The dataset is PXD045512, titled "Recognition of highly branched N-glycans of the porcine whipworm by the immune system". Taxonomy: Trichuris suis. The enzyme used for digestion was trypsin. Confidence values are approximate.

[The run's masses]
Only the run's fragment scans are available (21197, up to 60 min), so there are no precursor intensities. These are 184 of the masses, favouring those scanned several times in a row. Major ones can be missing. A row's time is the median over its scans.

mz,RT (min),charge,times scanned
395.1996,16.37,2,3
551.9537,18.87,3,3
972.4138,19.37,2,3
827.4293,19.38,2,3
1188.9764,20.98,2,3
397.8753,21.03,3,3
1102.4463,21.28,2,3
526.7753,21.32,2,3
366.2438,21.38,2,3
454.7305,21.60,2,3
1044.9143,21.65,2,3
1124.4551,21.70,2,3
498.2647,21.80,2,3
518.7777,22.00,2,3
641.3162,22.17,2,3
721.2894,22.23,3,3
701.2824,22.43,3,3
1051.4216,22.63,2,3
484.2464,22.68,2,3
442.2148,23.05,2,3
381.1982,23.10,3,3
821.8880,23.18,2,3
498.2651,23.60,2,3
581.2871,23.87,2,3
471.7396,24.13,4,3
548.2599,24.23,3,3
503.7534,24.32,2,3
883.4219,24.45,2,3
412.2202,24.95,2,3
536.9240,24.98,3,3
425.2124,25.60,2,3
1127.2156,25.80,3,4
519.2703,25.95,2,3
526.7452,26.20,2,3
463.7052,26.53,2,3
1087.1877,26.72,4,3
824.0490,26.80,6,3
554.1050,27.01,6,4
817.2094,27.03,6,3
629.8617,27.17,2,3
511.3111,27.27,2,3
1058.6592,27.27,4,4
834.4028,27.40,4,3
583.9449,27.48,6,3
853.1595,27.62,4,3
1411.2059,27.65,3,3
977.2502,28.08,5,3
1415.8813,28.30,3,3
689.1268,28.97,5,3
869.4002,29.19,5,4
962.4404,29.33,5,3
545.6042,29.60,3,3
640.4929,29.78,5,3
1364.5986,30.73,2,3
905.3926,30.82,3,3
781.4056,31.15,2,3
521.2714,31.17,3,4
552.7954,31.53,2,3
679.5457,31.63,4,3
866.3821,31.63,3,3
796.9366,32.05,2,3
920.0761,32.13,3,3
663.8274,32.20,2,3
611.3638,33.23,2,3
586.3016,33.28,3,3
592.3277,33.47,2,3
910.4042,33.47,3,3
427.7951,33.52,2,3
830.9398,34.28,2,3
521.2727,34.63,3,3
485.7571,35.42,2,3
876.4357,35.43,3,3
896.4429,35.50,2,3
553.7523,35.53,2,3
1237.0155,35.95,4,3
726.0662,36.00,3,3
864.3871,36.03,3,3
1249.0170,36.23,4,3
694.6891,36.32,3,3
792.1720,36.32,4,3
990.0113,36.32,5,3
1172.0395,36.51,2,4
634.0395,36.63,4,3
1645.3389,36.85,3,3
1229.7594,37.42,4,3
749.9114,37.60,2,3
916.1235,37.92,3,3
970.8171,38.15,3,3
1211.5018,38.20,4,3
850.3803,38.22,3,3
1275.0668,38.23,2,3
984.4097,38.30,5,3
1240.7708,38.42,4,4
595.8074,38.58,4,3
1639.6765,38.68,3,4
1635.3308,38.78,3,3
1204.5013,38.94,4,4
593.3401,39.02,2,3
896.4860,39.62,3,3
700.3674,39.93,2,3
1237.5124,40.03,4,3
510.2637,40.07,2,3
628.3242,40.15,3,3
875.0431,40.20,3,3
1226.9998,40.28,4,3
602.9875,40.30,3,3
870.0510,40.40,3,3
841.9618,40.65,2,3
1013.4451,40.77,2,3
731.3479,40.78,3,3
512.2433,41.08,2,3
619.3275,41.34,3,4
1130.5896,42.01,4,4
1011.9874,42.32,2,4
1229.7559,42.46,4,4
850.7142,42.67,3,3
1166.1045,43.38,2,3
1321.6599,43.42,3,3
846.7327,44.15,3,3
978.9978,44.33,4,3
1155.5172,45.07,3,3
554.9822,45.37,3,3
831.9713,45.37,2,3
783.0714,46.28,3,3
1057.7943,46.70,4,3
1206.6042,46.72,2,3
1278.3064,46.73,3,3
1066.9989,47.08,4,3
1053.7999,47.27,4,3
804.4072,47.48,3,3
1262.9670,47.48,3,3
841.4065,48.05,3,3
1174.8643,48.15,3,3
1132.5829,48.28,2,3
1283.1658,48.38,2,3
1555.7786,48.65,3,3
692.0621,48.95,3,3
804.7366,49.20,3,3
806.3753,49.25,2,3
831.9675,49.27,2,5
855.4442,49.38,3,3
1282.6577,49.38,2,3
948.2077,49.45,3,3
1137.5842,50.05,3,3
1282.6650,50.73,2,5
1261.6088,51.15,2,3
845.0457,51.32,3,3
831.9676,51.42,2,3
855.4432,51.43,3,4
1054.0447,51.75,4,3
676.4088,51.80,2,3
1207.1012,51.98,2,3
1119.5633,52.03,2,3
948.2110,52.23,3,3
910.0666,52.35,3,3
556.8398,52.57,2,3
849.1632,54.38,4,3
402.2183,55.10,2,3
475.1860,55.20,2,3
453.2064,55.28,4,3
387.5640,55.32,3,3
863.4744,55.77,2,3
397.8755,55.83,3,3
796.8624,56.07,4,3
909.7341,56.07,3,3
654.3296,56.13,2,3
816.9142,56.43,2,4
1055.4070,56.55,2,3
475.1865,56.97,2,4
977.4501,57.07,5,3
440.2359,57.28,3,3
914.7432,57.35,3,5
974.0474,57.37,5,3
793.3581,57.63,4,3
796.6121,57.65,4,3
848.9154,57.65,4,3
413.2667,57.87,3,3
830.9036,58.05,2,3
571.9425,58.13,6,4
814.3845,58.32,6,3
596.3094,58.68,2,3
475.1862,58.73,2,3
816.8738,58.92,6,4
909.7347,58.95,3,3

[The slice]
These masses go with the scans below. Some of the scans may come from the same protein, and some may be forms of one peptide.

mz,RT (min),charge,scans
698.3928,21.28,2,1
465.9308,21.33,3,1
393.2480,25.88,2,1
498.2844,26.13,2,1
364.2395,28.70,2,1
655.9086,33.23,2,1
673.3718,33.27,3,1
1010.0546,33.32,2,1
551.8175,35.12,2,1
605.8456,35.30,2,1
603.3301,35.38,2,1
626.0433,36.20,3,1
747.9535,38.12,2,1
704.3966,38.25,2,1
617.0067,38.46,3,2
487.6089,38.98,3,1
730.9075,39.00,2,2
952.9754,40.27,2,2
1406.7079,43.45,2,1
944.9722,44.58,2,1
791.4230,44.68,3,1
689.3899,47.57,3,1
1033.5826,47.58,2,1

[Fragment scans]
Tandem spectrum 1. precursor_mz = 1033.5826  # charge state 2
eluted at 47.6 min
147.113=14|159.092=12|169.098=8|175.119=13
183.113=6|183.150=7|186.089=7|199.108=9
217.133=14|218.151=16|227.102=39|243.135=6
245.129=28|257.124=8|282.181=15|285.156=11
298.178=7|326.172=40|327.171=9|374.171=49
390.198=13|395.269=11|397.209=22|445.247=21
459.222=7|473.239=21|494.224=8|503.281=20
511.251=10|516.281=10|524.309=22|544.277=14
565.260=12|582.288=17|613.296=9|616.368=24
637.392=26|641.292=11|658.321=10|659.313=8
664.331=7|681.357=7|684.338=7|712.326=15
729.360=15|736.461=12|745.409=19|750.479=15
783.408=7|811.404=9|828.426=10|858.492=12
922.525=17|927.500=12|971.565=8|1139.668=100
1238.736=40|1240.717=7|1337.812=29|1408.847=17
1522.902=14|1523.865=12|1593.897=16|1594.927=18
Peak assignments:
| m/z | ion |
|---|---|
| 147.113 | y1 +K |
| 218.151 | y2 +A |
| 390.198 | y4 +GD |
| 503.281 | y5 +L |
| 616.368 | y6 +L |
| 745.409 | y7 +E |
| 858.492 | y8 +I |
| 971.565 | y9 +L |
| 1139.668 | y11 +PA |
| 1238.736 | y12 +V |
| 1337.812 | y13 +V |
| 1408.847 | y14 +A |
| 1522.902 | y15 +N |
| 245.129 | b2 +FP |
| 374.171 | b3 +E |
| 473.239 | b4 +V |
| 544.277 | b5 +A |
| 658.321 | b6 +N |
| 729.360 | b7 +A |
| 828.426 | b8 +V |
| 927.500 | b9 +V |
| 641.292 | b6-NH3 |
| 712.326 | b7-NH3 |
| 811.404 | b8-NH3 |
| 217.133 | a2 |
| 445.247 | a4 |
| 516.281 | a5 |
| 169.098 | int. PA |
| 186.089 | int. AN |
| 199.108 | int. PE-CO |
| 227.102 | int. PE |
| 243.135 | int. IE |
| 257.124 | int. ANA |
| 282.181 | int. PAL |
| 285.156 | int. VAN |
| 326.172 | int. PEV |
| 395.269 | int. PALI |
| 397.209 | int. PEVA |
| 511.251 | int. PEVAN |
| 524.309 | int. PALIE |
| 582.288 | int. PEVANA |
| 637.392 | int. PALIEL |
Best hit: FPEVANAVVPALIELLGDAK
Confidence: 99%
Source protein: Coatomer subunit beta (M514_05996, A0A085MW35)

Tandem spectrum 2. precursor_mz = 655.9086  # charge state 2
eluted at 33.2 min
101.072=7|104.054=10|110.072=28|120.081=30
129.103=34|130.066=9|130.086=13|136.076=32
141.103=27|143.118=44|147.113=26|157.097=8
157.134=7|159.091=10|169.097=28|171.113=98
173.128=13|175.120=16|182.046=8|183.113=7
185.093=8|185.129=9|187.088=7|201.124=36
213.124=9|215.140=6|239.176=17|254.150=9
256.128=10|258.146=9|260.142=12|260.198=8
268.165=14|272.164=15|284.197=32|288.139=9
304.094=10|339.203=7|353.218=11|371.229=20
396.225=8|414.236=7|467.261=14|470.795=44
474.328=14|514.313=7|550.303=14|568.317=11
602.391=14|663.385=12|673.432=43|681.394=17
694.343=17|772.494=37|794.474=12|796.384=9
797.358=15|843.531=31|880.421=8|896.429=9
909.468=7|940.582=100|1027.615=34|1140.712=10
Peak assignments:
| m/z | ion |
|---|---|
| 147.113 | y1 +K |
| 260.198 | y2 +I |
| 474.328 | y4 +TL |
| 602.391 | y5 +Q |
| 673.432 | y6 +A |
| 772.494 | y7 +V |
| 843.531 | y8 +A |
| 940.582 | y9 +P |
| 470.795 | y9++ |
| 1027.615 | y10 +S |
| 514.313 | y10++ |
| 171.113 | b2 +VA |
| 284.197 | b3 +L |
| 371.229 | b4 +S |
| 129.103 | y1-H2O |
| 130.086 | y1-NH3 |
| 353.218 | b4-H2O |
| 143.118 | a2 |
| 141.103 | int. PA-CO |
| 157.097 | int. SP-CO |
| 157.134 | int. AL-CO |
| 169.097 | int. PA |
| 173.128 | int. LS-CO |
| 183.113 | int. LS-H2O |
| 185.093 | int. SP |
| 185.129 | int. AL |
| 201.124 | int. LS |
| 215.140 | int. TL |
| 256.128 | int. SPA |
| 268.165 | int. PAV |
| 339.203 | int. PAVA |
| 414.236 | int. AQTL |
| 467.261 | int. PAVAQ |
| 101.072 | immonium Q |
Best hit: VALSPAVAQTLIK
Confidence: 99%
Source protein: NAD(P) transhydrogenase, mitochondrial (M513_09753, A0A085N4Z7)

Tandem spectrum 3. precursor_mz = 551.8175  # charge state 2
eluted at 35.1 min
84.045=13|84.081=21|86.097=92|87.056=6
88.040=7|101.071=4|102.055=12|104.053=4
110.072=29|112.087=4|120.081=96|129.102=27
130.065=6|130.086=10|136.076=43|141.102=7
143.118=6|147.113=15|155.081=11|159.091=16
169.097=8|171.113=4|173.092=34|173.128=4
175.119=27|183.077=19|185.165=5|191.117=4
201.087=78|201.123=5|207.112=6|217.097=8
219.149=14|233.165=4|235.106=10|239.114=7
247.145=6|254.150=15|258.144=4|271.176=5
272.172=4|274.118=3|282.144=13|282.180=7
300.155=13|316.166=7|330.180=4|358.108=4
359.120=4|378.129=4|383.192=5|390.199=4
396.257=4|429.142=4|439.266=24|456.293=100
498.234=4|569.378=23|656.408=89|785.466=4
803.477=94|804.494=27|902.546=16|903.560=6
Peak assignments:
| m/z | ion |
|---|---|
| 175.119 | y1 +R |
| 456.293 | y4 +PAL |
| 569.378 | y5 +I |
| 656.408 | y6 +S |
| 803.477 | y7 +F |
| 902.546 | y8 +V |
| 201.087 | b2 +EA |
| 300.155 | b3 +V |
| 271.176 | y2-NH3 |
| 439.266 | y4-NH3 |
| 785.466 | y7-H2O |
| 183.077 | b2-H2O |
| 282.144 | b3-H2O |
| 102.055 | a1 |
| 173.092 | a2 |
| 141.102 | int. PA-CO |
| 143.118 | int. AV-CO |
| 169.097 | int. PA |
| 171.113 | int. AV |
| 173.128 | int. SI-CO |
| 201.123 | int. SI |
| 207.112 | int. FS-CO |
| 217.097 | int. FS-H2O |
| 219.149 | int. VF-CO |
| 235.106 | int. FS |
| 247.145 | int. VF |
| 282.180 | int. IPA |
| 84.045 | immonium E-H2O |
| 86.097 | immonium L/I |
| 112.087 | immonium R-NH3 |
| 120.081 | immonium F |
Best hit: EAVFSIPALR
Confidence: 99%
Source protein: Coatomer subunit beta (M514_05996, A0A085MW35)

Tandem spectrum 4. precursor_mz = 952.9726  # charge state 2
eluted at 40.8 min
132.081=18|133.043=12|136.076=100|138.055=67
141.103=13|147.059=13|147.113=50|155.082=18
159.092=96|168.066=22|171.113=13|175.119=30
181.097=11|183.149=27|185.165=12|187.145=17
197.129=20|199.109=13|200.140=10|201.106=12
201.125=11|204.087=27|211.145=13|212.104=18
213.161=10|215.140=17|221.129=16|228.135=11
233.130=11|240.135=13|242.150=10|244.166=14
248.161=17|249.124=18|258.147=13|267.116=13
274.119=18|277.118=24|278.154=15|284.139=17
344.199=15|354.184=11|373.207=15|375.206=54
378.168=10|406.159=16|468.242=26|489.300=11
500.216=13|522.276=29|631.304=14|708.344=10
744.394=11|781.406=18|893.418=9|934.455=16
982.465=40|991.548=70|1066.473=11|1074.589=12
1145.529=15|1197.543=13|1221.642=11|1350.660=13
Peak assignments:
| m/z | ion |
|---|---|
| 147.113 | y1 +K |
| 248.161 | y2 +T |
| 489.300 | y4 +QL |
| 781.406 | y6 +YE |
| 991.548 | y8 +PI |
| 215.140 | b2 +IT |
| 1074.589 | y9-CH4SO |
| 197.129 | b2-H2O |
| 344.199 | b3-H2O |
| 187.145 | a2 |
| 378.168 | int. TFE |
| 406.159 | int. FEE |
| 744.394 | int. PIYEQL |
| 136.076 | immonium Y |
Best hit: ITFEEFM(ox)PIYEQLTK
Confidence: 90%
Source protein: EF-hand domain-containing protein (M513_05662, A0A085M852)

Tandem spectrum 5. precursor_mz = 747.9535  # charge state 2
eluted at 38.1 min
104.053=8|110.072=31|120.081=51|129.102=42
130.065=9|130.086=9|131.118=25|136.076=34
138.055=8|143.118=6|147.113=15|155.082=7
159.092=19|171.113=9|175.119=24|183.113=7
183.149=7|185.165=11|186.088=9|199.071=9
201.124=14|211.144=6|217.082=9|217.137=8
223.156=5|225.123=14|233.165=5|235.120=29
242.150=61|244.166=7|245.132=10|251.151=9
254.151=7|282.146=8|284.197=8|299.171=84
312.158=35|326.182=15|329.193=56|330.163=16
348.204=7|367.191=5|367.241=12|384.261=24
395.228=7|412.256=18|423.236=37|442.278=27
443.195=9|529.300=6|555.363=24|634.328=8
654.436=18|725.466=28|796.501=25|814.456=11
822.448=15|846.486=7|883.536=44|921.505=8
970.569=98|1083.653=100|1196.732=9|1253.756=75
Peak assignments:
| m/z | ion |
|---|---|
| 175.119 | y1 +R |
| 329.193 | y3 +PG |
| 442.278 | y4 +L |
| 555.363 | y5 +L |
| 654.436 | y6 +V |
| 725.466 | y7 +A |
| 796.501 | y8 +A |
| 883.536 | y9 +S |
| 970.569 | y10 +S |
| 1083.653 | y11 +L |
| 1196.732 | y12 +I |
| 1253.756 | y13 +G |
| 242.150 | b2 +LQ |
| 299.171 | b3 +G |
| 412.256 | b4 +I |
| 225.123 | b2-NH3 |
| 282.146 | b3-NH3 |
| 395.228 | b4-NH3 |
| 384.261 | a4 |
| 143.118 | int. GI-CO |
| 155.082 | int. PG |
| 171.113 | int. GI |
| 183.113 | int. LS-H2O |
| 183.149 | int. LP-CO |
| 186.088 | int. QG |
| 201.124 | int. LS |
| 211.144 | int. LP |
| 284.197 | int. GIL |
Best hit: LQGILSSAAVLLPGR
Confidence: 99%
Source protein: NAD(P) transhydrogenase, mitochondrial (M513_09753, A0A085N4Z7)

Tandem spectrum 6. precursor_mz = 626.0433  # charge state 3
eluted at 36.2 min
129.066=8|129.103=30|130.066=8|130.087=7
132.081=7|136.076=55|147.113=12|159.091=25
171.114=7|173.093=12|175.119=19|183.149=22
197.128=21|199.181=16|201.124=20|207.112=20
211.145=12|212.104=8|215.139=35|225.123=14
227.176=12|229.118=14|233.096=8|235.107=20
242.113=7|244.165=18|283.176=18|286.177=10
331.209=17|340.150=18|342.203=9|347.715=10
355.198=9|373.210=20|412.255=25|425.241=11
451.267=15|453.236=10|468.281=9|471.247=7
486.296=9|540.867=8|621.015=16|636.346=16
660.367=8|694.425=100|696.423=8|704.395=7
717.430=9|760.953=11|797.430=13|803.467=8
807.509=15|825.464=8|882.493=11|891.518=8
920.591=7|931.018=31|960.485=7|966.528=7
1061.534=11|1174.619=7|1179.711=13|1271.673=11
Peak assignments:
| m/z | ion |
|---|---|
| 147.113 | y1 +K |
| 244.165 | y2 +P |
| 412.255 | y4 +PA |
| 694.425 | y7 +PGK |
| 347.715 | y7++ |
| 807.509 | y8 +I |
| 920.591 | y9 +L |
| 1179.711 | y12 +STA |
| 471.247 | b4 |
| 129.103 | y1-H2O |
| 130.087 | y1-NH3 |
| 225.123 | b2-H2O |
| 340.150 | b3-H2O |
| 453.236 | b4-H2O |
| 215.139 | a2 |
| 283.176 | int. PGK |
| 286.177 | int. TAL |
| 342.203 | int. IDI |
| 373.210 | int. ISTA |
| 451.267 | int. PGKPA |
Best hit: EIDILISTALIPGKPAPK
Confidence: 90%
Source protein: NAD(P) transhydrogenase, mitochondrial (M513_09753, A0A085N4Z7)

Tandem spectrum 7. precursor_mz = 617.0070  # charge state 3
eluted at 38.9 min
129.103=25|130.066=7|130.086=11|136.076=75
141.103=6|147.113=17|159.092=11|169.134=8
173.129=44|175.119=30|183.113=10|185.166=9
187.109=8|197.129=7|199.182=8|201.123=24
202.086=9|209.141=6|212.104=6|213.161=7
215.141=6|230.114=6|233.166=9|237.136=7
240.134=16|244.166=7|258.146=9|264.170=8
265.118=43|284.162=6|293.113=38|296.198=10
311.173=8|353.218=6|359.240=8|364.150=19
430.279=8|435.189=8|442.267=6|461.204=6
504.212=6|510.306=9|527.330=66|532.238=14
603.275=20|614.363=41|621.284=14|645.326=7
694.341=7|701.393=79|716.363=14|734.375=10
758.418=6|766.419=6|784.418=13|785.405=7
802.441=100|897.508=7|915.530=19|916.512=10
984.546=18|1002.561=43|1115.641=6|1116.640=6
Peak assignments:
| m/z | ion |
|---|---|
| 175.119 | y1 +R |
| 359.240 | y3 +AI |
| 430.279 | y4 +A |
| 527.330 | y5 +P |
| 264.170 | y5++ |
| 614.363 | y6 +S |
| 701.393 | y7 +S |
| 802.441 | y8 +T |
| 915.530 | y9 +L |
| 1002.561 | y10 +S |
| 1115.641 | y11 +I |
| 293.113 | b2 +YE |
| 364.150 | b3 +A |
| 435.189 | b4 +A |
| 621.284 | b6 +SV |
| 734.375 | b7 +L |
| 510.306 | y5-NH3 |
| 897.508 | y9-H2O |
| 984.546 | y10-H2O |
| 504.212 | b5-H2O |
| 603.275 | b6-H2O |
| 716.363 | b7-H2O |
| 265.118 | a2 |
| 173.129 | int. IS-CO |
| 183.113 | int. IS-H2O |
| 185.166 | int. VL-CO |
| 187.109 | int. SV |
| 197.129 | int. LT-H2O |
| 201.123 | int. IS |
| 212.104 | int. AAS-H2O |
| 213.161 | int. VL |
| 215.141 | int. LT |
| 230.114 | int. AAS |
| 240.134 | int. PAA |
| 258.146 | int. ASV |
| 353.218 | int. PAAI |
| 136.076 | immonium Y |
| 1116.640 | y11 13C |
Best hit: YEAASVLISLTSSPAAIR
Confidence: 99%
Source protein: Coatomer subunit beta (M514_05996, A0A085MW35)

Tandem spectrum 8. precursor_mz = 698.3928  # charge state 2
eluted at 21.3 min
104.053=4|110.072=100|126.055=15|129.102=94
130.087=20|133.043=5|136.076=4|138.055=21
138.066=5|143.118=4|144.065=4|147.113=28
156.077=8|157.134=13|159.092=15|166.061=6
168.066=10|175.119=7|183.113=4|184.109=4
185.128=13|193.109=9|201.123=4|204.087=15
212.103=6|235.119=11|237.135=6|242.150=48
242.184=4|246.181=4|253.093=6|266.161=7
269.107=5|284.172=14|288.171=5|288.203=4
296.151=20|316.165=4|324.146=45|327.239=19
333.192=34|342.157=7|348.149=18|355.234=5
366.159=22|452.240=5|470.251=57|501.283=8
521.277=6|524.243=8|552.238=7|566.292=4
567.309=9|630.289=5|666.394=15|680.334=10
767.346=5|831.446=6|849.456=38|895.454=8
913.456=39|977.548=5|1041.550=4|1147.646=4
Peak assignments:
| m/z | ion |
|---|---|
| 147.113 | y1 +K |
| 284.172 | y2 +H |
| 913.456 | y8 |
| 1041.550 | y9 +K |
| 521.277 | y9++ |
| 185.128 | b2 +AL |
| 242.150 | b3 +G |
| 355.234 | b4 +L |
| 129.102 | y1-H2O |
| 130.087 | y1-NH3 |
| 266.161 | y2-H2O |
| 849.456 | y8-CH4SO |
| 895.454 | y8-H2O |
| 977.548 | y9-CH4SO |
| 157.134 | a2 |
| 327.239 | a4 |
| 666.394 | precursor-CH4SO++ |
| 630.289 | int. PTNAM(ox)V |
| 104.053 | immonium M |
| 110.072 | immonium H |
Best hit: ALGLKPTNAM(ox)VHK
Confidence: 99%
Source protein: EF-hand domain-containing protein (M513_05662, A0A085M852)

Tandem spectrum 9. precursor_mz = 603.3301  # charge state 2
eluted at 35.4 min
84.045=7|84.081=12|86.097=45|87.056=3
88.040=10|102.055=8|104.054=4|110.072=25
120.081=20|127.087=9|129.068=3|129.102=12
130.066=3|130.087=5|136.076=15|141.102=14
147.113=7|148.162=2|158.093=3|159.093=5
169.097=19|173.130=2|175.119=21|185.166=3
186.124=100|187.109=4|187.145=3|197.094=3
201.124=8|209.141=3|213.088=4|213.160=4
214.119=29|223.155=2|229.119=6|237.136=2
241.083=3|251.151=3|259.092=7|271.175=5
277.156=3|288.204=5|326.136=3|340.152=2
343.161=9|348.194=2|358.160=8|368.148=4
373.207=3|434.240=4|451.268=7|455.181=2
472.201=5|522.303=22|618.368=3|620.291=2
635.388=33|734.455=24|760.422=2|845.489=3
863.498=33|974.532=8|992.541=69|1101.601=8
Peak assignments:
| m/z | ion |
|---|---|
| 175.119 | y1 +R |
| 288.204 | y2 +L |
| 451.268 | y3 +Y |
| 522.303 | y4 +A |
| 635.388 | y5 +I |
| 734.455 | y6 +V |
| 863.498 | y7 +E |
| 992.541 | y8 +E |
| 214.119 | b2 +NV |
| 343.161 | b3 +E |
| 472.201 | b4 +E |
| 158.093 | y1-NH3 |
| 271.175 | y2-NH3 |
| 434.240 | y3-NH3 |
| 845.489 | y7-H2O |
| 974.532 | y8-H2O |
| 197.094 | b2-NH3 |
| 326.136 | b3-NH3 |
| 455.181 | b4-NH3 |
| 87.056 | a1 |
| 186.124 | a2 |
| 185.166 | int. VI-CO |
| 201.124 | int. VE-CO |
| 213.160 | int. VI |
| 229.119 | int. VE |
| 241.083 | int. EE-H2O |
| 259.092 | int. EE |
| 277.156 | int. YL |
| 340.152 | int. VEE-H2O |
| 348.194 | int. IAY |
| 358.160 | int. VEE |
| 84.045 | immonium E-H2O |
| 86.097 | immonium L/I |
| 102.055 | immonium E |
| 136.076 | immonium Y |
Best hit: NVEEVIAYLR
Confidence: 99%
Source protein: Coatomer subunit beta (M514_05996, A0A085MW35)

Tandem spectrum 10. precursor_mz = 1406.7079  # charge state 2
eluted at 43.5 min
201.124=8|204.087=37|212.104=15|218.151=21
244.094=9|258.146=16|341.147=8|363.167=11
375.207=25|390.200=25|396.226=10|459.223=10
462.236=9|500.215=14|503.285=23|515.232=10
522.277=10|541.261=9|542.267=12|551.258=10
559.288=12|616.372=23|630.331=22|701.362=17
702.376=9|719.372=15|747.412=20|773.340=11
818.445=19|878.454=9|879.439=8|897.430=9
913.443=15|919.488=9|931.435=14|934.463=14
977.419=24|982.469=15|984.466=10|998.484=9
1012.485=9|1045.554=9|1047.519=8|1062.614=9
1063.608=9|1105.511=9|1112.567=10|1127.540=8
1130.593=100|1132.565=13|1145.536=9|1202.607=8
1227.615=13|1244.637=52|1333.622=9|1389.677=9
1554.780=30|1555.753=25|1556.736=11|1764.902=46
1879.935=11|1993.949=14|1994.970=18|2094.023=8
Peak assignments:
| m/z | ion |
|---|---|
| 218.151 | y2 +AK |
| 390.200 | y4 +GD |
| 503.285 | y5 +L |
| 616.372 | y6 +L |
| 747.412 | y7 +M |
| 919.488 | y9 +TA |
| 1130.593 | y11 +PN |
| 1244.637 | y12 +N |
| 1554.780 | y14 +FY |
| 1764.902 | y16 +PI |
| 1879.935 | y17 +N(deam) |
| 2094.023 | y19 +VD |
| 1047.519 | y19++ |
| 201.124 | b2 +SL |
| 258.146 | b3 +G |
| 719.372 | b8 |
| 818.445 | b9 +V |
| 1994.970 | b19 |
| 1227.615 | y12-NH3 |
| 1389.677 | y13-H2O |
| 396.226 | b5-H2O |
| 559.288 | b6-H2O |
| 630.331 | b7-H2O |
| 701.362 | b8-H2O |
| 1127.540 | b12-H2O |
| 212.104 | int. NP |
| 244.094 | int. GDA |
| 363.167 | int. GYAA |
| 515.232 | int. PNTAM |
Best hit: SLGVGYAAVDN(deam)PIFYNPNTAMLLGDAK
Confidence: 45%
Next best: SLGVGYAAVDNPIFYNPNTAMLLGDAK at M+1, 45%
Source protein: NAD(P) transhydrogenase, mitochondrial (M513_09753, A0A085N4Z7)

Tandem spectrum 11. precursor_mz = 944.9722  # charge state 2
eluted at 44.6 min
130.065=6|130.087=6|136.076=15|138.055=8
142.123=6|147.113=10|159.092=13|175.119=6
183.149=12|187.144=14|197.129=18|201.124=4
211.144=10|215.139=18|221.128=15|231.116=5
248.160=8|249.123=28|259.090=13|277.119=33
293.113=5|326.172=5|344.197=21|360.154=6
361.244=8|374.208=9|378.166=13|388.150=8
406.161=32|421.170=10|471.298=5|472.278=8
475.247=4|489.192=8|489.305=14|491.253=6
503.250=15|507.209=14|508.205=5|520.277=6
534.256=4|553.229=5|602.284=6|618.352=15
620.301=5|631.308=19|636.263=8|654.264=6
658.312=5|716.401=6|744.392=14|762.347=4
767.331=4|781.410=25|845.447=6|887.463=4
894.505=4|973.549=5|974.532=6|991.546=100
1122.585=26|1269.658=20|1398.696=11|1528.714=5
Relative to scan 4, the neutral mass is about 16.00 Da lighter. Shared peaks include that scan's b2, y1, y2, y4, y6 and y8.
Peak assignments:
| m/z | ion |
|---|---|
| 147.113 | y1 +K |
| 248.160 | y2 +T |
| 361.244 | y3 +L |
| 489.305 | y4 +Q |
| 618.352 | y5 +E |
| 781.410 | y6 +Y |
| 894.505 | y7 +I |
| 991.546 | y8 +P |
| 1122.585 | y9 +M |
| 1269.658 | y10 +F |
| 1398.696 | y11 +E |
| 215.139 | b2 +IT |
| 491.253 | b4 +FE |
| 620.301 | b5 +E |
| 1528.714 | b12 |
| 130.087 | y1-NH3 |
| 471.298 | y4-H2O |
| 472.278 | y4-NH3 |
| 973.549 | y8-H2O |
| 974.532 | y8-NH3 |
| 197.129 | b2-H2O |
| 344.197 | b3-H2O |
| 602.284 | b5-H2O |
| 187.144 | a2 |
| 183.149 | int. PI-CO |
| 211.144 | int. PI |
| 221.128 | int. TF-CO |
| 249.123 | int. TF |
| 259.090 | int. EE |
| 277.119 | int. FE |
| 293.113 | int. YE |
| 360.154 | int. TFE-H2O |
| 374.208 | int. PIY |
| 378.166 | int. TFE |
| 388.150 | int. FEE-H2O |
| 406.161 | int. FEE |
| 421.170 | int. YEQ |
| 503.250 | int. PIYE |
| 507.209 | int. TFEE |
| 534.256 | int. IYEQ |
| 553.229 | int. FEEF |
| 631.308 | int. PIYEQ |
| 744.392 | int. PIYEQL |
| 136.076 | immonium Y |
Best hit: ITFEEFMPIYEQLTK
Confidence: 99%
Source protein: EF-hand domain-containing protein (M513_05662, A0A085M852)

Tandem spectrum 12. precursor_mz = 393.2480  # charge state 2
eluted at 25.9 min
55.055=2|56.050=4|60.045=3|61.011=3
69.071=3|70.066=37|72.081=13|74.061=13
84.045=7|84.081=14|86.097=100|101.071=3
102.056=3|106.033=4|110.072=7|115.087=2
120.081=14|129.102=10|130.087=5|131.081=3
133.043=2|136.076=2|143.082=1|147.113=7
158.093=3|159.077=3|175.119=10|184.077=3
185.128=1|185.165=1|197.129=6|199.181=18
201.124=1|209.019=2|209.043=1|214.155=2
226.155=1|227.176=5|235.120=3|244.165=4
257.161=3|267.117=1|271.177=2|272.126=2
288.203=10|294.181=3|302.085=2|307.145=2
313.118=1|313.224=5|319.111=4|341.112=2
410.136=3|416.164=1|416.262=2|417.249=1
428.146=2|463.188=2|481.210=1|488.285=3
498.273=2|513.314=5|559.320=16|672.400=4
Peak assignments:
| m/z | ion |
|---|---|
| 175.119 | y1 +R |
| 288.203 | y2 +L |
| 417.249 | y3 +E |
| 488.285 | y4 +A |
| 559.320 | y5 +A |
| 672.400 | y6 +L |
| 227.176 | b2 +IL |
| 158.093 | y1-NH3 |
| 271.177 | y2-NH3 |
| 199.181 | a2 |
| 115.087 | int. AA-CO |
| 143.082 | int. AA |
| 185.128 | int. LA |
| 272.126 | int. AAE |
| 84.045 | immonium E-H2O |
| 86.097 | immonium L/I |
| 102.056 | immonium E |
Best hit: ILAAELR
Confidence: 99%
Source protein: EF-hand domain-containing protein (M513_05662, A0A085M852)

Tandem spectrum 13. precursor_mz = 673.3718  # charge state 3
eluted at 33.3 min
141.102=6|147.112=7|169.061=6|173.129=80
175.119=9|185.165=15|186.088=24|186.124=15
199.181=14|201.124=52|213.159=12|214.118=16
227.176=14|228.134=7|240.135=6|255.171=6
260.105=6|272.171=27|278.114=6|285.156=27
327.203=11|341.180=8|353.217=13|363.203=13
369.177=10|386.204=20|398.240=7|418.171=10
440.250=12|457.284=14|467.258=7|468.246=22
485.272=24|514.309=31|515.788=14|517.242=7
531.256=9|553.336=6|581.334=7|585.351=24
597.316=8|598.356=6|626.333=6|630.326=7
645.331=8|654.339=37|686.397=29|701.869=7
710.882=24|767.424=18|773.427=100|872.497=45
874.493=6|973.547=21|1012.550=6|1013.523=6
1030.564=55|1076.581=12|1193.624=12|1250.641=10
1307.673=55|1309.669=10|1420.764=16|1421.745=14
Peak assignments:
| m/z | ion |
|---|---|
| 175.119 | y1 +R |
| 272.171 | y2 +P |
| 457.284 | y4 +GK |
| 514.309 | y5 +G |
| 585.351 | y6 +A |
| 686.397 | y7 +T |
| 773.427 | y8 +S |
| 872.497 | y9 +V |
| 973.547 | y10 +T |
| 1030.564 | y11 +G |
| 515.788 | y11++ |
| 1193.624 | y12 +Y |
| 597.316 | y12++ |
| 1250.641 | y13 +G |
| 1307.673 | y14 +G |
| 654.339 | y14++ |
| 1420.764 | y15 +L |
| 710.882 | y15++ |
| 767.424 | y16++ +I |
| 201.124 | b2 +SL |
| 386.204 | b4 +AN |
| 485.272 | b5 +V |
| 598.356 | b6 +I |
| 1012.550 | y11-H2O |
| 1013.523 | y11-NH3 |
| 645.331 | y14-H2O++ |
| 701.869 | y15-H2O++ |
| 369.177 | b4-NH3 |
| 467.258 | b5-H2O |
| 468.246 | b5-NH3 |
| 581.334 | b6-NH3 |
| 173.129 | a2 |
| 185.165 | int. VI-CO |
| 186.088 | int. AN |
| 186.124 | int. GK |
| 199.181 | int. IL-CO |
| 213.159 | int. VI |
| 214.118 | int. NV |
| 227.176 | int. IL |
| 228.134 | int. LGG |
| 278.114 | int. GGY |
| 285.156 | int. ANV |
| 327.203 | int. NVI |
| 398.240 | int. LANV |
Best hit: SLANVILGGYGTVSTAGGKPR
Confidence: 99%
Source protein: NAD(P) transhydrogenase, mitochondrial (M513_09753, A0A085N4Z7)

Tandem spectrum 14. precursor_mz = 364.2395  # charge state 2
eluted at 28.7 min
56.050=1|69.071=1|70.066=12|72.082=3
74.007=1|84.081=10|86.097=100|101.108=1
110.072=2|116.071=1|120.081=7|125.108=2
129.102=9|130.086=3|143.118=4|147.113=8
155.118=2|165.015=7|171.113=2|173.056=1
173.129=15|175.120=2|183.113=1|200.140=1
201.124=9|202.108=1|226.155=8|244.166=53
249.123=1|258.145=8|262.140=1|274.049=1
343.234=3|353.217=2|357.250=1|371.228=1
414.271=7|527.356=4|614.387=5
Peak assignments:
| m/z | ion |
|---|---|
| 147.113 | y1 +K |
| 244.166 | y2 +P |
| 357.250 | y3 +I |
| 414.271 | y4 +G |
| 527.356 | y5 +I |
| 614.387 | y6 +S |
| 201.124 | b2 +LS |
| 371.228 | b4 +IG |
| 129.102 | y1-H2O |
| 130.086 | y1-NH3 |
| 226.155 | y2-H2O |
| 183.113 | b2-H2O |
| 353.217 | b4-H2O |
| 173.129 | a2 |
| 343.234 | a4 |
| 143.118 | int. IG-CO |
| 171.113 | int. IG |
| 258.145 | int. SIG |
| 70.066 | immonium P |
| 84.081 | immonium K-NH3 |
| 86.097 | immonium L/I |
| 101.108 | immonium K |
Best hit: LSIGIPK
Confidence: 98%
Source protein: NAD(P) transhydrogenase, mitochondrial (M513_09753, A0A085N4Z7)

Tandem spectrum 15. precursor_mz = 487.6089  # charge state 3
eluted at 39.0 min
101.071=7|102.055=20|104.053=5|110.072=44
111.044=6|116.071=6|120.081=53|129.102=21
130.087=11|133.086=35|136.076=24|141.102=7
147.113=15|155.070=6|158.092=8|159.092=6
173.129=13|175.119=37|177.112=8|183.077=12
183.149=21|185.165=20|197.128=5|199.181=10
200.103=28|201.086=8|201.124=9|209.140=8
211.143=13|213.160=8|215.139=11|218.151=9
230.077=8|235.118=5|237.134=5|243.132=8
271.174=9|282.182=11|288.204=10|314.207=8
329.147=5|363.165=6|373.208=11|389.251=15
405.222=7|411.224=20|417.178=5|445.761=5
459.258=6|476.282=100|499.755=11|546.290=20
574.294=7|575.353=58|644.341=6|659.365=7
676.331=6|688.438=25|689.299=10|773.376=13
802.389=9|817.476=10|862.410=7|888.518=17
Peak assignments:
| m/z | ion |
|---|---|
| 175.119 | y1 +R |
| 288.204 | y2 +L |
| 389.251 | y3 +T |
| 476.282 | y4 +S |
| 575.353 | y5 +V |
| 688.438 | y6 +L |
| 817.476 | y7 +E |
| 888.518 | y8 +A |
| 200.103 | b2 +AQ |
| 363.165 | b3 +Y |
| 644.341 | b6 +PIA |
| 773.376 | b7 +E |
| 158.092 | y1-NH3 |
| 271.174 | y2-NH3 |
| 459.258 | y4-NH3 |
| 183.077 | b2-NH3 |
| 183.149 | int. PI-CO |
| 185.165 | int. LV-CO |
| 197.128 | int. TL-H2O |
| 201.086 | int. AE |
| 211.143 | int. PI |
| 213.160 | int. LV |
| 215.139 | int. TL |
| 282.182 | int. PIA |
| 411.224 | int. PIAE |
| 101.071 | immonium Q |
| 102.055 | immonium E |
| 136.076 | immonium Y |
Best hit: AQYPIAELVSTLR
Confidence: 99%
Source protein: NAD(P) transhydrogenase, mitochondrial (M513_09753, A0A085N4Z7)

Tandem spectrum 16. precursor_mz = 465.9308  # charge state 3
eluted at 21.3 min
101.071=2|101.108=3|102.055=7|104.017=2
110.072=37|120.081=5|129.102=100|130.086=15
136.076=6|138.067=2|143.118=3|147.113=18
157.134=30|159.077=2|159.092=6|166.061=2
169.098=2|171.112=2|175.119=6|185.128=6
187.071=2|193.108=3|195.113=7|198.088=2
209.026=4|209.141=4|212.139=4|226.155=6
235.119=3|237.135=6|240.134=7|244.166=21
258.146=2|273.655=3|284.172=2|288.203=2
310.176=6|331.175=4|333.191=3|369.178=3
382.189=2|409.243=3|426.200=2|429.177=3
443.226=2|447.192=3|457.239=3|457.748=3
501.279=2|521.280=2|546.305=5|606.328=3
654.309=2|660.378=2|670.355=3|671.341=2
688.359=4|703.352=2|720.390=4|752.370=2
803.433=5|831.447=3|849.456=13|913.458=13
The same neutral mass as scan 8, at another charge and at about the same time. Shared peaks include that scan's b2, y1, y2, y8 and y9++.
Peak assignments:
| m/z | ion |
|---|---|
| 147.113 | y1 +K |
| 284.172 | y2 +H |
| 913.458 | y8 |
| 521.280 | y9++ +K |
| 606.328 | y11++ +GL |
| 185.128 | b2 +AL |
| 129.102 | y1-H2O |
| 130.086 | y1-NH3 |
| 849.456 | y8-CH4SO |
| 157.134 | a2 |
| 101.108 | immonium K |
| 110.072 | immonium H |
Best hit: ALGLKPTNAM(ox)VHK
Confidence: 90%
Source protein: EF-hand domain-containing protein (M513_05662, A0A085M852)

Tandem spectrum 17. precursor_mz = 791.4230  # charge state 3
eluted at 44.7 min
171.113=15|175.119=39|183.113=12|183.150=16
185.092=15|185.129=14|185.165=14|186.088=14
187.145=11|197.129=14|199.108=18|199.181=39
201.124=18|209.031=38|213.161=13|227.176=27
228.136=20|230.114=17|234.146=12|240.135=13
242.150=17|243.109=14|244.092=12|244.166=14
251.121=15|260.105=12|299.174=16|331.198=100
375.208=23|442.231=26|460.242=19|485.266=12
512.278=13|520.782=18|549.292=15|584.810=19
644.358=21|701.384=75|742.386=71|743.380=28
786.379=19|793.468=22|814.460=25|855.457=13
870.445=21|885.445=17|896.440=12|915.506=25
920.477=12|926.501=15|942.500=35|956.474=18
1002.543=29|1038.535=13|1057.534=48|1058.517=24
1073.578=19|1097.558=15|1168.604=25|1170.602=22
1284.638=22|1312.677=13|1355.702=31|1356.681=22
Peak assignments:
| m/z | ion |
|---|---|
| 234.146 | y2 +SK |
| 331.198 | y3 +P |
| 460.242 | y4 +E |
| 644.358 | y6 +AL |
| 701.384 | y7 +G |
| 814.460 | y8 +I |
| 915.506 | y9 +T |
| 1002.543 | y10 +S |
| 1073.578 | y11 +A |
| 171.113 | b2 +LG |
| 512.278 | b5 +NNL |
| 870.445 | b9 |
| 1097.558 | b12 +VAG |
| 1168.604 | b13 +A |
| 442.231 | y4-H2O |
| 743.380 | y16-NH3++ |
| 242.150 | int. IGA |
| 260.105 | int. GAM |
Best hit: LGNNLGMIGVAGAMASTIGALEPSK
Confidence: 90%
Source protein: NAD(P) transhydrogenase, mitochondrial (M513_09753, A0A085N4Z7)

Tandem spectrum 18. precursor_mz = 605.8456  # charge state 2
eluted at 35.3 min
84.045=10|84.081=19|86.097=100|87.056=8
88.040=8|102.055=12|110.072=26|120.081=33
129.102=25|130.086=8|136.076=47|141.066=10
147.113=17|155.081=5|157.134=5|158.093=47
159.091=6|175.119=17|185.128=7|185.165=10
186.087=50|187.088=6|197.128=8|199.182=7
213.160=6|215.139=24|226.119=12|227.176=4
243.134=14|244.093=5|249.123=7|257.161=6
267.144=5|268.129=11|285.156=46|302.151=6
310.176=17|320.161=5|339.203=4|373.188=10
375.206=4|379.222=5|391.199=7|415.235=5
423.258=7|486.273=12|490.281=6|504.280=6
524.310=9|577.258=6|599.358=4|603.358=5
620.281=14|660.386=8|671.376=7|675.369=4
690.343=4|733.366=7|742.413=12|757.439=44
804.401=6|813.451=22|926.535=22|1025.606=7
Peak assignments:
| m/z | ion |
|---|---|
| 147.113 | y1 +K |
| 310.176 | y2 +Y |
| 423.258 | y3 +I |
| 524.310 | y4 +T |
| 671.376 | y5 +F |
| 742.413 | y6 +A |
| 813.451 | y7 +A |
| 926.535 | y8 +L |
| 1025.606 | y9 +V |
| 186.087 | b2 +NA |
| 285.156 | b3 +V |
| 129.102 | y1-H2O |
| 130.086 | y1-NH3 |
| 267.144 | b3-H2O |
| 268.129 | b3-NH3 |
| 87.056 | a1 |
| 158.093 | a2 |
| 257.161 | a3 |
| 157.134 | int. LA-CO |
| 185.128 | int. LA |
| 185.165 | int. VL-CO |
| 197.128 | int. TI-H2O |
| 213.160 | int. VL |
| 215.139 | int. TI |
| 249.123 | int. FT |
| 302.151 | int. AFT-H2O |
| 320.161 | int. AFT |
| 391.199 | int. AAFT |
| 84.081 | immonium K-NH3 |
| 86.097 | immonium L/I |
| 120.081 | immonium F |
| 136.076 | immonium Y |
Best hit: NAVLAAFTIYK
Confidence: 99%
Source protein: Coatomer subunit beta (M514_05996, A0A085MW35)

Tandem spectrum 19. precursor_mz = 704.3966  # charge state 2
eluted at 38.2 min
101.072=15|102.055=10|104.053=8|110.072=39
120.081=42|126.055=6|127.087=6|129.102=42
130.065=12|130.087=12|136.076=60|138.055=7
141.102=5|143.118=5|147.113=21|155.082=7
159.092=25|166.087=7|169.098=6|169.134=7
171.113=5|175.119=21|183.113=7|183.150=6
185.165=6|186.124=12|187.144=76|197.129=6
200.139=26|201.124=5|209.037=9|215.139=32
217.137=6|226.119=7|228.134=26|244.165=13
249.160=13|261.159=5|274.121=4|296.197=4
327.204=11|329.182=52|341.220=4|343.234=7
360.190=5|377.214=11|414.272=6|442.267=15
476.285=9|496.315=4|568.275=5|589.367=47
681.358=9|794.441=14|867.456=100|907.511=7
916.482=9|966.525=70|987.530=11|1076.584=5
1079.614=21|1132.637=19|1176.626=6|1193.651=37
Peak assignments:
| m/z | ion |
|---|---|
| 175.119 | y1 +R |
| 377.214 | y3 +TT |
| 476.285 | y4 +V |
| 589.367 | y5 +L |
| 867.456 | y7 +YD |
| 966.525 | y8 +V |
| 1079.614 | y9 +L |
| 1193.651 | y10 +N |
| 215.139 | b2 +TL |
| 329.182 | b3 +N |
| 442.267 | b4 +L |
| 360.190 | y3-NH3 |
| 1176.626 | y10-NH3 |
| 197.129 | b2-H2O |
| 187.144 | a2 |
| 414.272 | a4 |
| 183.113 | int. VT-H2O |
| 200.139 | int. LN-CO |
| 201.124 | int. VT |
| 228.134 | int. LN |
| 327.204 | int. NLV |
| 341.220 | int. LNL |
| 136.076 | immonium Y |
Best hit: TLNLVYDLVTTR
Confidence: 99%
Source protein: Coatomer subunit beta (M514_05996, A0A085MW35)

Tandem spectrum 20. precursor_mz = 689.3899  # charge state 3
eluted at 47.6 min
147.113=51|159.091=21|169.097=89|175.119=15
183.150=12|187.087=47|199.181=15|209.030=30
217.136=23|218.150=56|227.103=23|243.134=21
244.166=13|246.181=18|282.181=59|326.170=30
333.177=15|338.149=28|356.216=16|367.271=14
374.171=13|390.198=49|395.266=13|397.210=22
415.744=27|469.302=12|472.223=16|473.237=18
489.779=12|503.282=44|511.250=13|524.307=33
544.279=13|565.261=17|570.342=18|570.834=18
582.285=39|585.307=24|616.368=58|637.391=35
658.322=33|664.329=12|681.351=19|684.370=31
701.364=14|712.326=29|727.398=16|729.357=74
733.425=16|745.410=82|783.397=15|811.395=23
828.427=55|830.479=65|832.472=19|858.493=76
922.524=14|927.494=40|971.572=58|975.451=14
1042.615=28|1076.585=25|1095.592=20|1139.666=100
The same neutral mass as scan 1, at another charge and at about the same time. Shared peaks include scan 1's y2, y4, y5, y6, y7, y8, y9 and y11.
Peak assignments:
| m/z | ion |
|---|---|
| 147.113 | y1 +K |
| 218.150 | y2 +A |
| 333.177 | y3 +D |
| 390.198 | y4 +G |
| 503.282 | y5 +L |
| 616.368 | y6 +L |
| 745.410 | y7 +E |
| 858.493 | y8 +I |
| 971.572 | y9 +L |
| 1042.615 | y10 +A |
| 1139.666 | y11 +P |
| 570.342 | y11++ |
| 374.171 | b3 +FPE |
| 473.237 | b4 +V |
| 544.279 | b5 +A |
| 658.322 | b6 +N |
| 729.357 | b7 +A |
| 828.427 | b8 +V |
| 927.494 | b9 +V |
| 1095.592 | b11 +PA |
| 187.087 | y4-NH3++ |
| 727.398 | y7-H2O |
| 712.326 | b7-NH3 |
| 811.395 | b8-NH3 |
| 217.136 | a2 |
| 701.364 | a7 |
| 169.097 | int. PA |
| 227.103 | int. PE |
| 243.134 | int. IE |
| 282.181 | int. PAL |
| 326.170 | int. PEV |
| 356.216 | int. LIE |
| 395.266 | int. PALI |
| 397.210 | int. PEVA |
| 469.302 | int. LIEL |
| 511.250 | int. PEVAN |
| 524.307 | int. PALIE |
| 582.285 | int. PEVANA |
| 637.391 | int. PALIEL |
Best hit: FPEVANAVVPALIELLGDAK
Confidence: 99%
Source protein: Coatomer subunit beta (M514_05996, A0A085MW35)

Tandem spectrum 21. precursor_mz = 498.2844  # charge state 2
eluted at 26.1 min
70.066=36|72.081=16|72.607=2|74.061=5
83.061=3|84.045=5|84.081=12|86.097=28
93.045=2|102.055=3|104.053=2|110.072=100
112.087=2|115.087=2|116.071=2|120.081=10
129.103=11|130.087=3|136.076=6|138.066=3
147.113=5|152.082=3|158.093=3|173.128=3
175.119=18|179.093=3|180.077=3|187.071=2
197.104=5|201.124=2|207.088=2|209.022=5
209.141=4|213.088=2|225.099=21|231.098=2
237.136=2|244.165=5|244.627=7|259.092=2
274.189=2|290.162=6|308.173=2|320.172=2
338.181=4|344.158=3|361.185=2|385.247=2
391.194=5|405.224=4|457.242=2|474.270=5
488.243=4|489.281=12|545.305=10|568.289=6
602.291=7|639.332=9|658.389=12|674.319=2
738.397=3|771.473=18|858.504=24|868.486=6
Peak assignments:
| m/z | ion |
|---|---|
| 175.119 | y1 +R |
| 361.185 | y3 +GE |
| 474.270 | y4 +L |
| 545.305 | y5 +A |
| 658.389 | y6 +L |
| 771.473 | y7 +L |
| 858.504 | y8 +S |
| 225.099 | b2 +HS |
| 338.181 | b3 +L |
| 158.093 | y1-NH3 |
| 344.158 | y3-NH3 |
| 457.242 | y4-NH3 |
| 207.088 | b2-H2O |
| 320.172 | b3-H2O |
| 197.104 | a2 |
| 489.281 | precursor-H2O++ |
| 173.128 | int. SL-CO |
| 187.071 | int. GE |
| 201.124 | int. SL |
| 385.247 | int. SLLA |
| 84.045 | immonium E-H2O |
| 86.097 | immonium L/I |
| 102.055 | immonium E |
| 110.072 | immonium H |
| 112.087 | immonium R-NH3 |
Best hit: HSLLALGER
Confidence: 99%
Source protein: EF-hand domain-containing protein (M513_05662, A0A085M852)

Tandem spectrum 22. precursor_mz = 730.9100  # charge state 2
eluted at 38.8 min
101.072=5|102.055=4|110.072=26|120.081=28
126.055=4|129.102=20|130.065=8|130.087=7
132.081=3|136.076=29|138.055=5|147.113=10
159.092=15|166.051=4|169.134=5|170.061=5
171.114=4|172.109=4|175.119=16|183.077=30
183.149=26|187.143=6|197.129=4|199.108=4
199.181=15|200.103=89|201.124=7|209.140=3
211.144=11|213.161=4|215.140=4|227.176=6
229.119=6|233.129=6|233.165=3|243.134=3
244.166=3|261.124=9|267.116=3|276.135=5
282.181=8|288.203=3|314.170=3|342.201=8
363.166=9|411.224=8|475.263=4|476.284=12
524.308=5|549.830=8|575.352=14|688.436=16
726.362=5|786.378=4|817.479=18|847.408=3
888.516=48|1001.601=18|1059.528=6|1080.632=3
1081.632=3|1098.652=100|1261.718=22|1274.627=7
The same neutral mass as scan 15, in a different charge state and at about the same time. Shared peaks include scan 15's b3, y1, y2, y4, y5, y6, y7 and y8.
Peak assignments:
| m/z | ion |
|---|---|
| 175.119 | y1 +R |
| 288.203 | y2 +L |
| 476.284 | y4 +ST |
| 575.352 | y5 +V |
| 688.436 | y6 +L |
| 817.479 | y7 +E |
| 888.516 | y8 +A |
| 1001.601 | y9 +I |
| 1098.652 | y10 +P |
| 549.830 | y10++ |
| 1261.718 | y11 +Y |
| 200.103 | b2 +AQ |
| 363.166 | b3 +Y |
| 1080.632 | y10-H2O |
| 1081.632 | y10-NH3 |
| 183.077 | b2-NH3 |
| 172.109 | a2 |
| 183.149 | int. PI-CO |
| 187.143 | int. TL-CO |
| 197.129 | int. TL-H2O |
| 211.144 | int. PI |
| 213.161 | int. LV |
| 215.140 | int. TL |
| 233.129 | int. YP-CO |
| 243.134 | int. EL |
| 261.124 | int. YP |
| 282.181 | int. PIA |
| 314.170 | int. IAE |
| 411.224 | int. PIAE |
| 524.308 | int. PIAEL |
| 101.072 | immonium Q |
| 102.055 | immonium E |
| 136.076 | immonium Y |
Best hit: AQYPIAELVSTLR
Confidence: 99%
Source protein: NAD(P) transhydrogenase, mitochondrial (M513_09753, A0A085N4Z7)
Probable second peptide in the scan: LIDLFQWSQGIYNHNSVR [z=3] - b2 227.176, b3 342.201, y4 475.263, y6 726.362, y9 1059.528, y11 1274.627

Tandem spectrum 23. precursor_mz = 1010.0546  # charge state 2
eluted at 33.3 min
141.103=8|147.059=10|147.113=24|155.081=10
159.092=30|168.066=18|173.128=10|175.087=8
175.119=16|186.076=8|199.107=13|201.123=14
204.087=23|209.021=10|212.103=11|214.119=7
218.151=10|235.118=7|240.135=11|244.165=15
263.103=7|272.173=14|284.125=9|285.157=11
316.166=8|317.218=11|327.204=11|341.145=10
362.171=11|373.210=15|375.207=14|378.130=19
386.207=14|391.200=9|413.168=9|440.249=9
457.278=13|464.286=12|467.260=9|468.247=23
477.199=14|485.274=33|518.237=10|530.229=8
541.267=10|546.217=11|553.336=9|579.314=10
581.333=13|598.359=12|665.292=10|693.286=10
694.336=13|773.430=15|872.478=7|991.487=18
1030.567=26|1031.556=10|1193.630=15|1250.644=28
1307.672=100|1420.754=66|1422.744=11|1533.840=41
Peak assignments:
| m/z | ion |
|---|---|
| 175.119 | y1 +R |
| 272.173 | y2 +P |
| 773.430 | y8 |
| 1030.567 | y11 +GTV |
| 1193.630 | y12 +Y |
| 1250.644 | y13 +G |
| 1307.672 | y14 +G |
| 1420.754 | y15 +L |
| 1533.840 | y16 +I |
| 201.123 | b2 +SL |
| 386.207 | b4 +AN |
| 485.274 | b5 +V |
| 598.359 | b6 +I |
| 467.260 | b5-H2O |
| 468.247 | b5-NH3 |
| 581.333 | b6-NH3 |
| 173.128 | a2 |
| 244.165 | a3 |
| 457.278 | a5 |
| 214.119 | int. NV |
| 285.157 | int. ANV |
| 327.204 | int. NVI |
| 391.200 | int. LGGY |
Best hit: SLANVILGGYGTVSTAGGKPR at M+1
Confidence: 99%
Source protein: NAD(P) transhydrogenase, mitochondrial (M513_09753, A0A085N4Z7)

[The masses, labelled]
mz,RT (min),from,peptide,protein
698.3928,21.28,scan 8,ALGLKPTNAM(ox)VHK,EF-hand domain-containing protein (A0A085M852)
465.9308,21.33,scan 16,ALGLKPTNAM(ox)VHK,EF-hand domain-containing protein (A0A085M852)
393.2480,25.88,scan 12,ILAAELR,EF-hand domain-containing protein (A0A085M852)
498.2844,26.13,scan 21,HSLLALGER,EF-hand domain-containing protein (A0A085M852)
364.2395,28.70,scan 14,LSIGIPK,"NAD(P) transhydrogenase, mitochondrial (A0A085N4Z7)"
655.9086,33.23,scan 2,VALSPAVAQTLIK,"NAD(P) transhydrogenase, mitochondrial (A0A085N4Z7)"
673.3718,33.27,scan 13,SLANVILGGYGTVSTAGGKPR,"NAD(P) transhydrogenase, mitochondrial (A0A085N4Z7)"
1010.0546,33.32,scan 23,SLANVILGGYGTVSTAGGKPR at M+1,"NAD(P) transhydrogenase, mitochondrial (A0A085N4Z7)"
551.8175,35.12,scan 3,EAVFSIPALR,Coatomer subunit beta (A0A085MW35)
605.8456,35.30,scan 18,NAVLAAFTIYK,Coatomer subunit beta (A0A085MW35)
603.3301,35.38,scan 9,NVEEVIAYLR,Coatomer subunit beta (A0A085MW35)
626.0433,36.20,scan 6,EIDILISTALIPGKPAPK,"NAD(P) transhydrogenase, mitochondrial (A0A085N4Z7)"
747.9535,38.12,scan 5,LQGILSSAAVLLPGR,"NAD(P) transhydrogenase, mitochondrial (A0A085N4Z7)"
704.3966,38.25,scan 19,TLNLVYDLVTTR,Coatomer subunit beta (A0A085MW35)
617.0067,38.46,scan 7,YEAASVLISLTSSPAAIR,Coatomer subunit beta (A0A085MW35)
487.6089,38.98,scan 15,AQYPIAELVSTLR,"NAD(P) transhydrogenase, mitochondrial (A0A085N4Z7)"
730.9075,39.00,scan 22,AQYPIAELVSTLR,"NAD(P) transhydrogenase, mitochondrial (A0A085N4Z7)"
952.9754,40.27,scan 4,ITFEEFM(ox)PIYEQLTK,EF-hand domain-containing protein (A0A085M852)
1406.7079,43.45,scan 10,SLGVGYAAVDN(deam)PIFYNPNTAMLLGDAK (uncertain),"NAD(P) transhydrogenase, mitochondrial (A0A085N4Z7)"
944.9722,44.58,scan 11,ITFEEFMPIYEQLTK,EF-hand domain-containing protein (A0A085M852)
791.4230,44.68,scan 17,LGNNLGMIGVAGAMASTIGALEPSK,"NAD(P) transhydrogenase, mitochondrial (A0A085N4Z7)"
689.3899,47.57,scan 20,FPEVANAVVPALIELLGDAK,Coatomer subunit beta (A0A085MW35)
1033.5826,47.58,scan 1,FPEVANAVVPALIELLGDAK,Coatomer subunit beta (A0A085MW35)

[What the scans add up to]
- Scans 1, 3, 7, 9, 18, 19 and 20: 6 peptides of Coatomer subunit beta (M514_05996, A0A085MW35). These scans cover residues 158-168, 273-290, 351-372, 405-424 and 437-446 of its 975 residues.
- Scans 2, 5, 6, 10, 13, 14, 15, 17, 22 and 23: 8 peptides of NAD(P) transhydrogenase, mitochondrial (M513_09753, A0A085N4Z7). These scans cover residues 141-147, 156-168, 389-406, 713-737, 830-844, 926-946, 983-995 and 1079-1105 of its 1122 residues.
- Scans 4, 8, 11, 12, 16 and 21: 4 peptides of EF-hand domain-containing protein (M513_05662, A0A085M852). These scans cover residues 150-162, 176-190 and 215-230 of its 400 residues.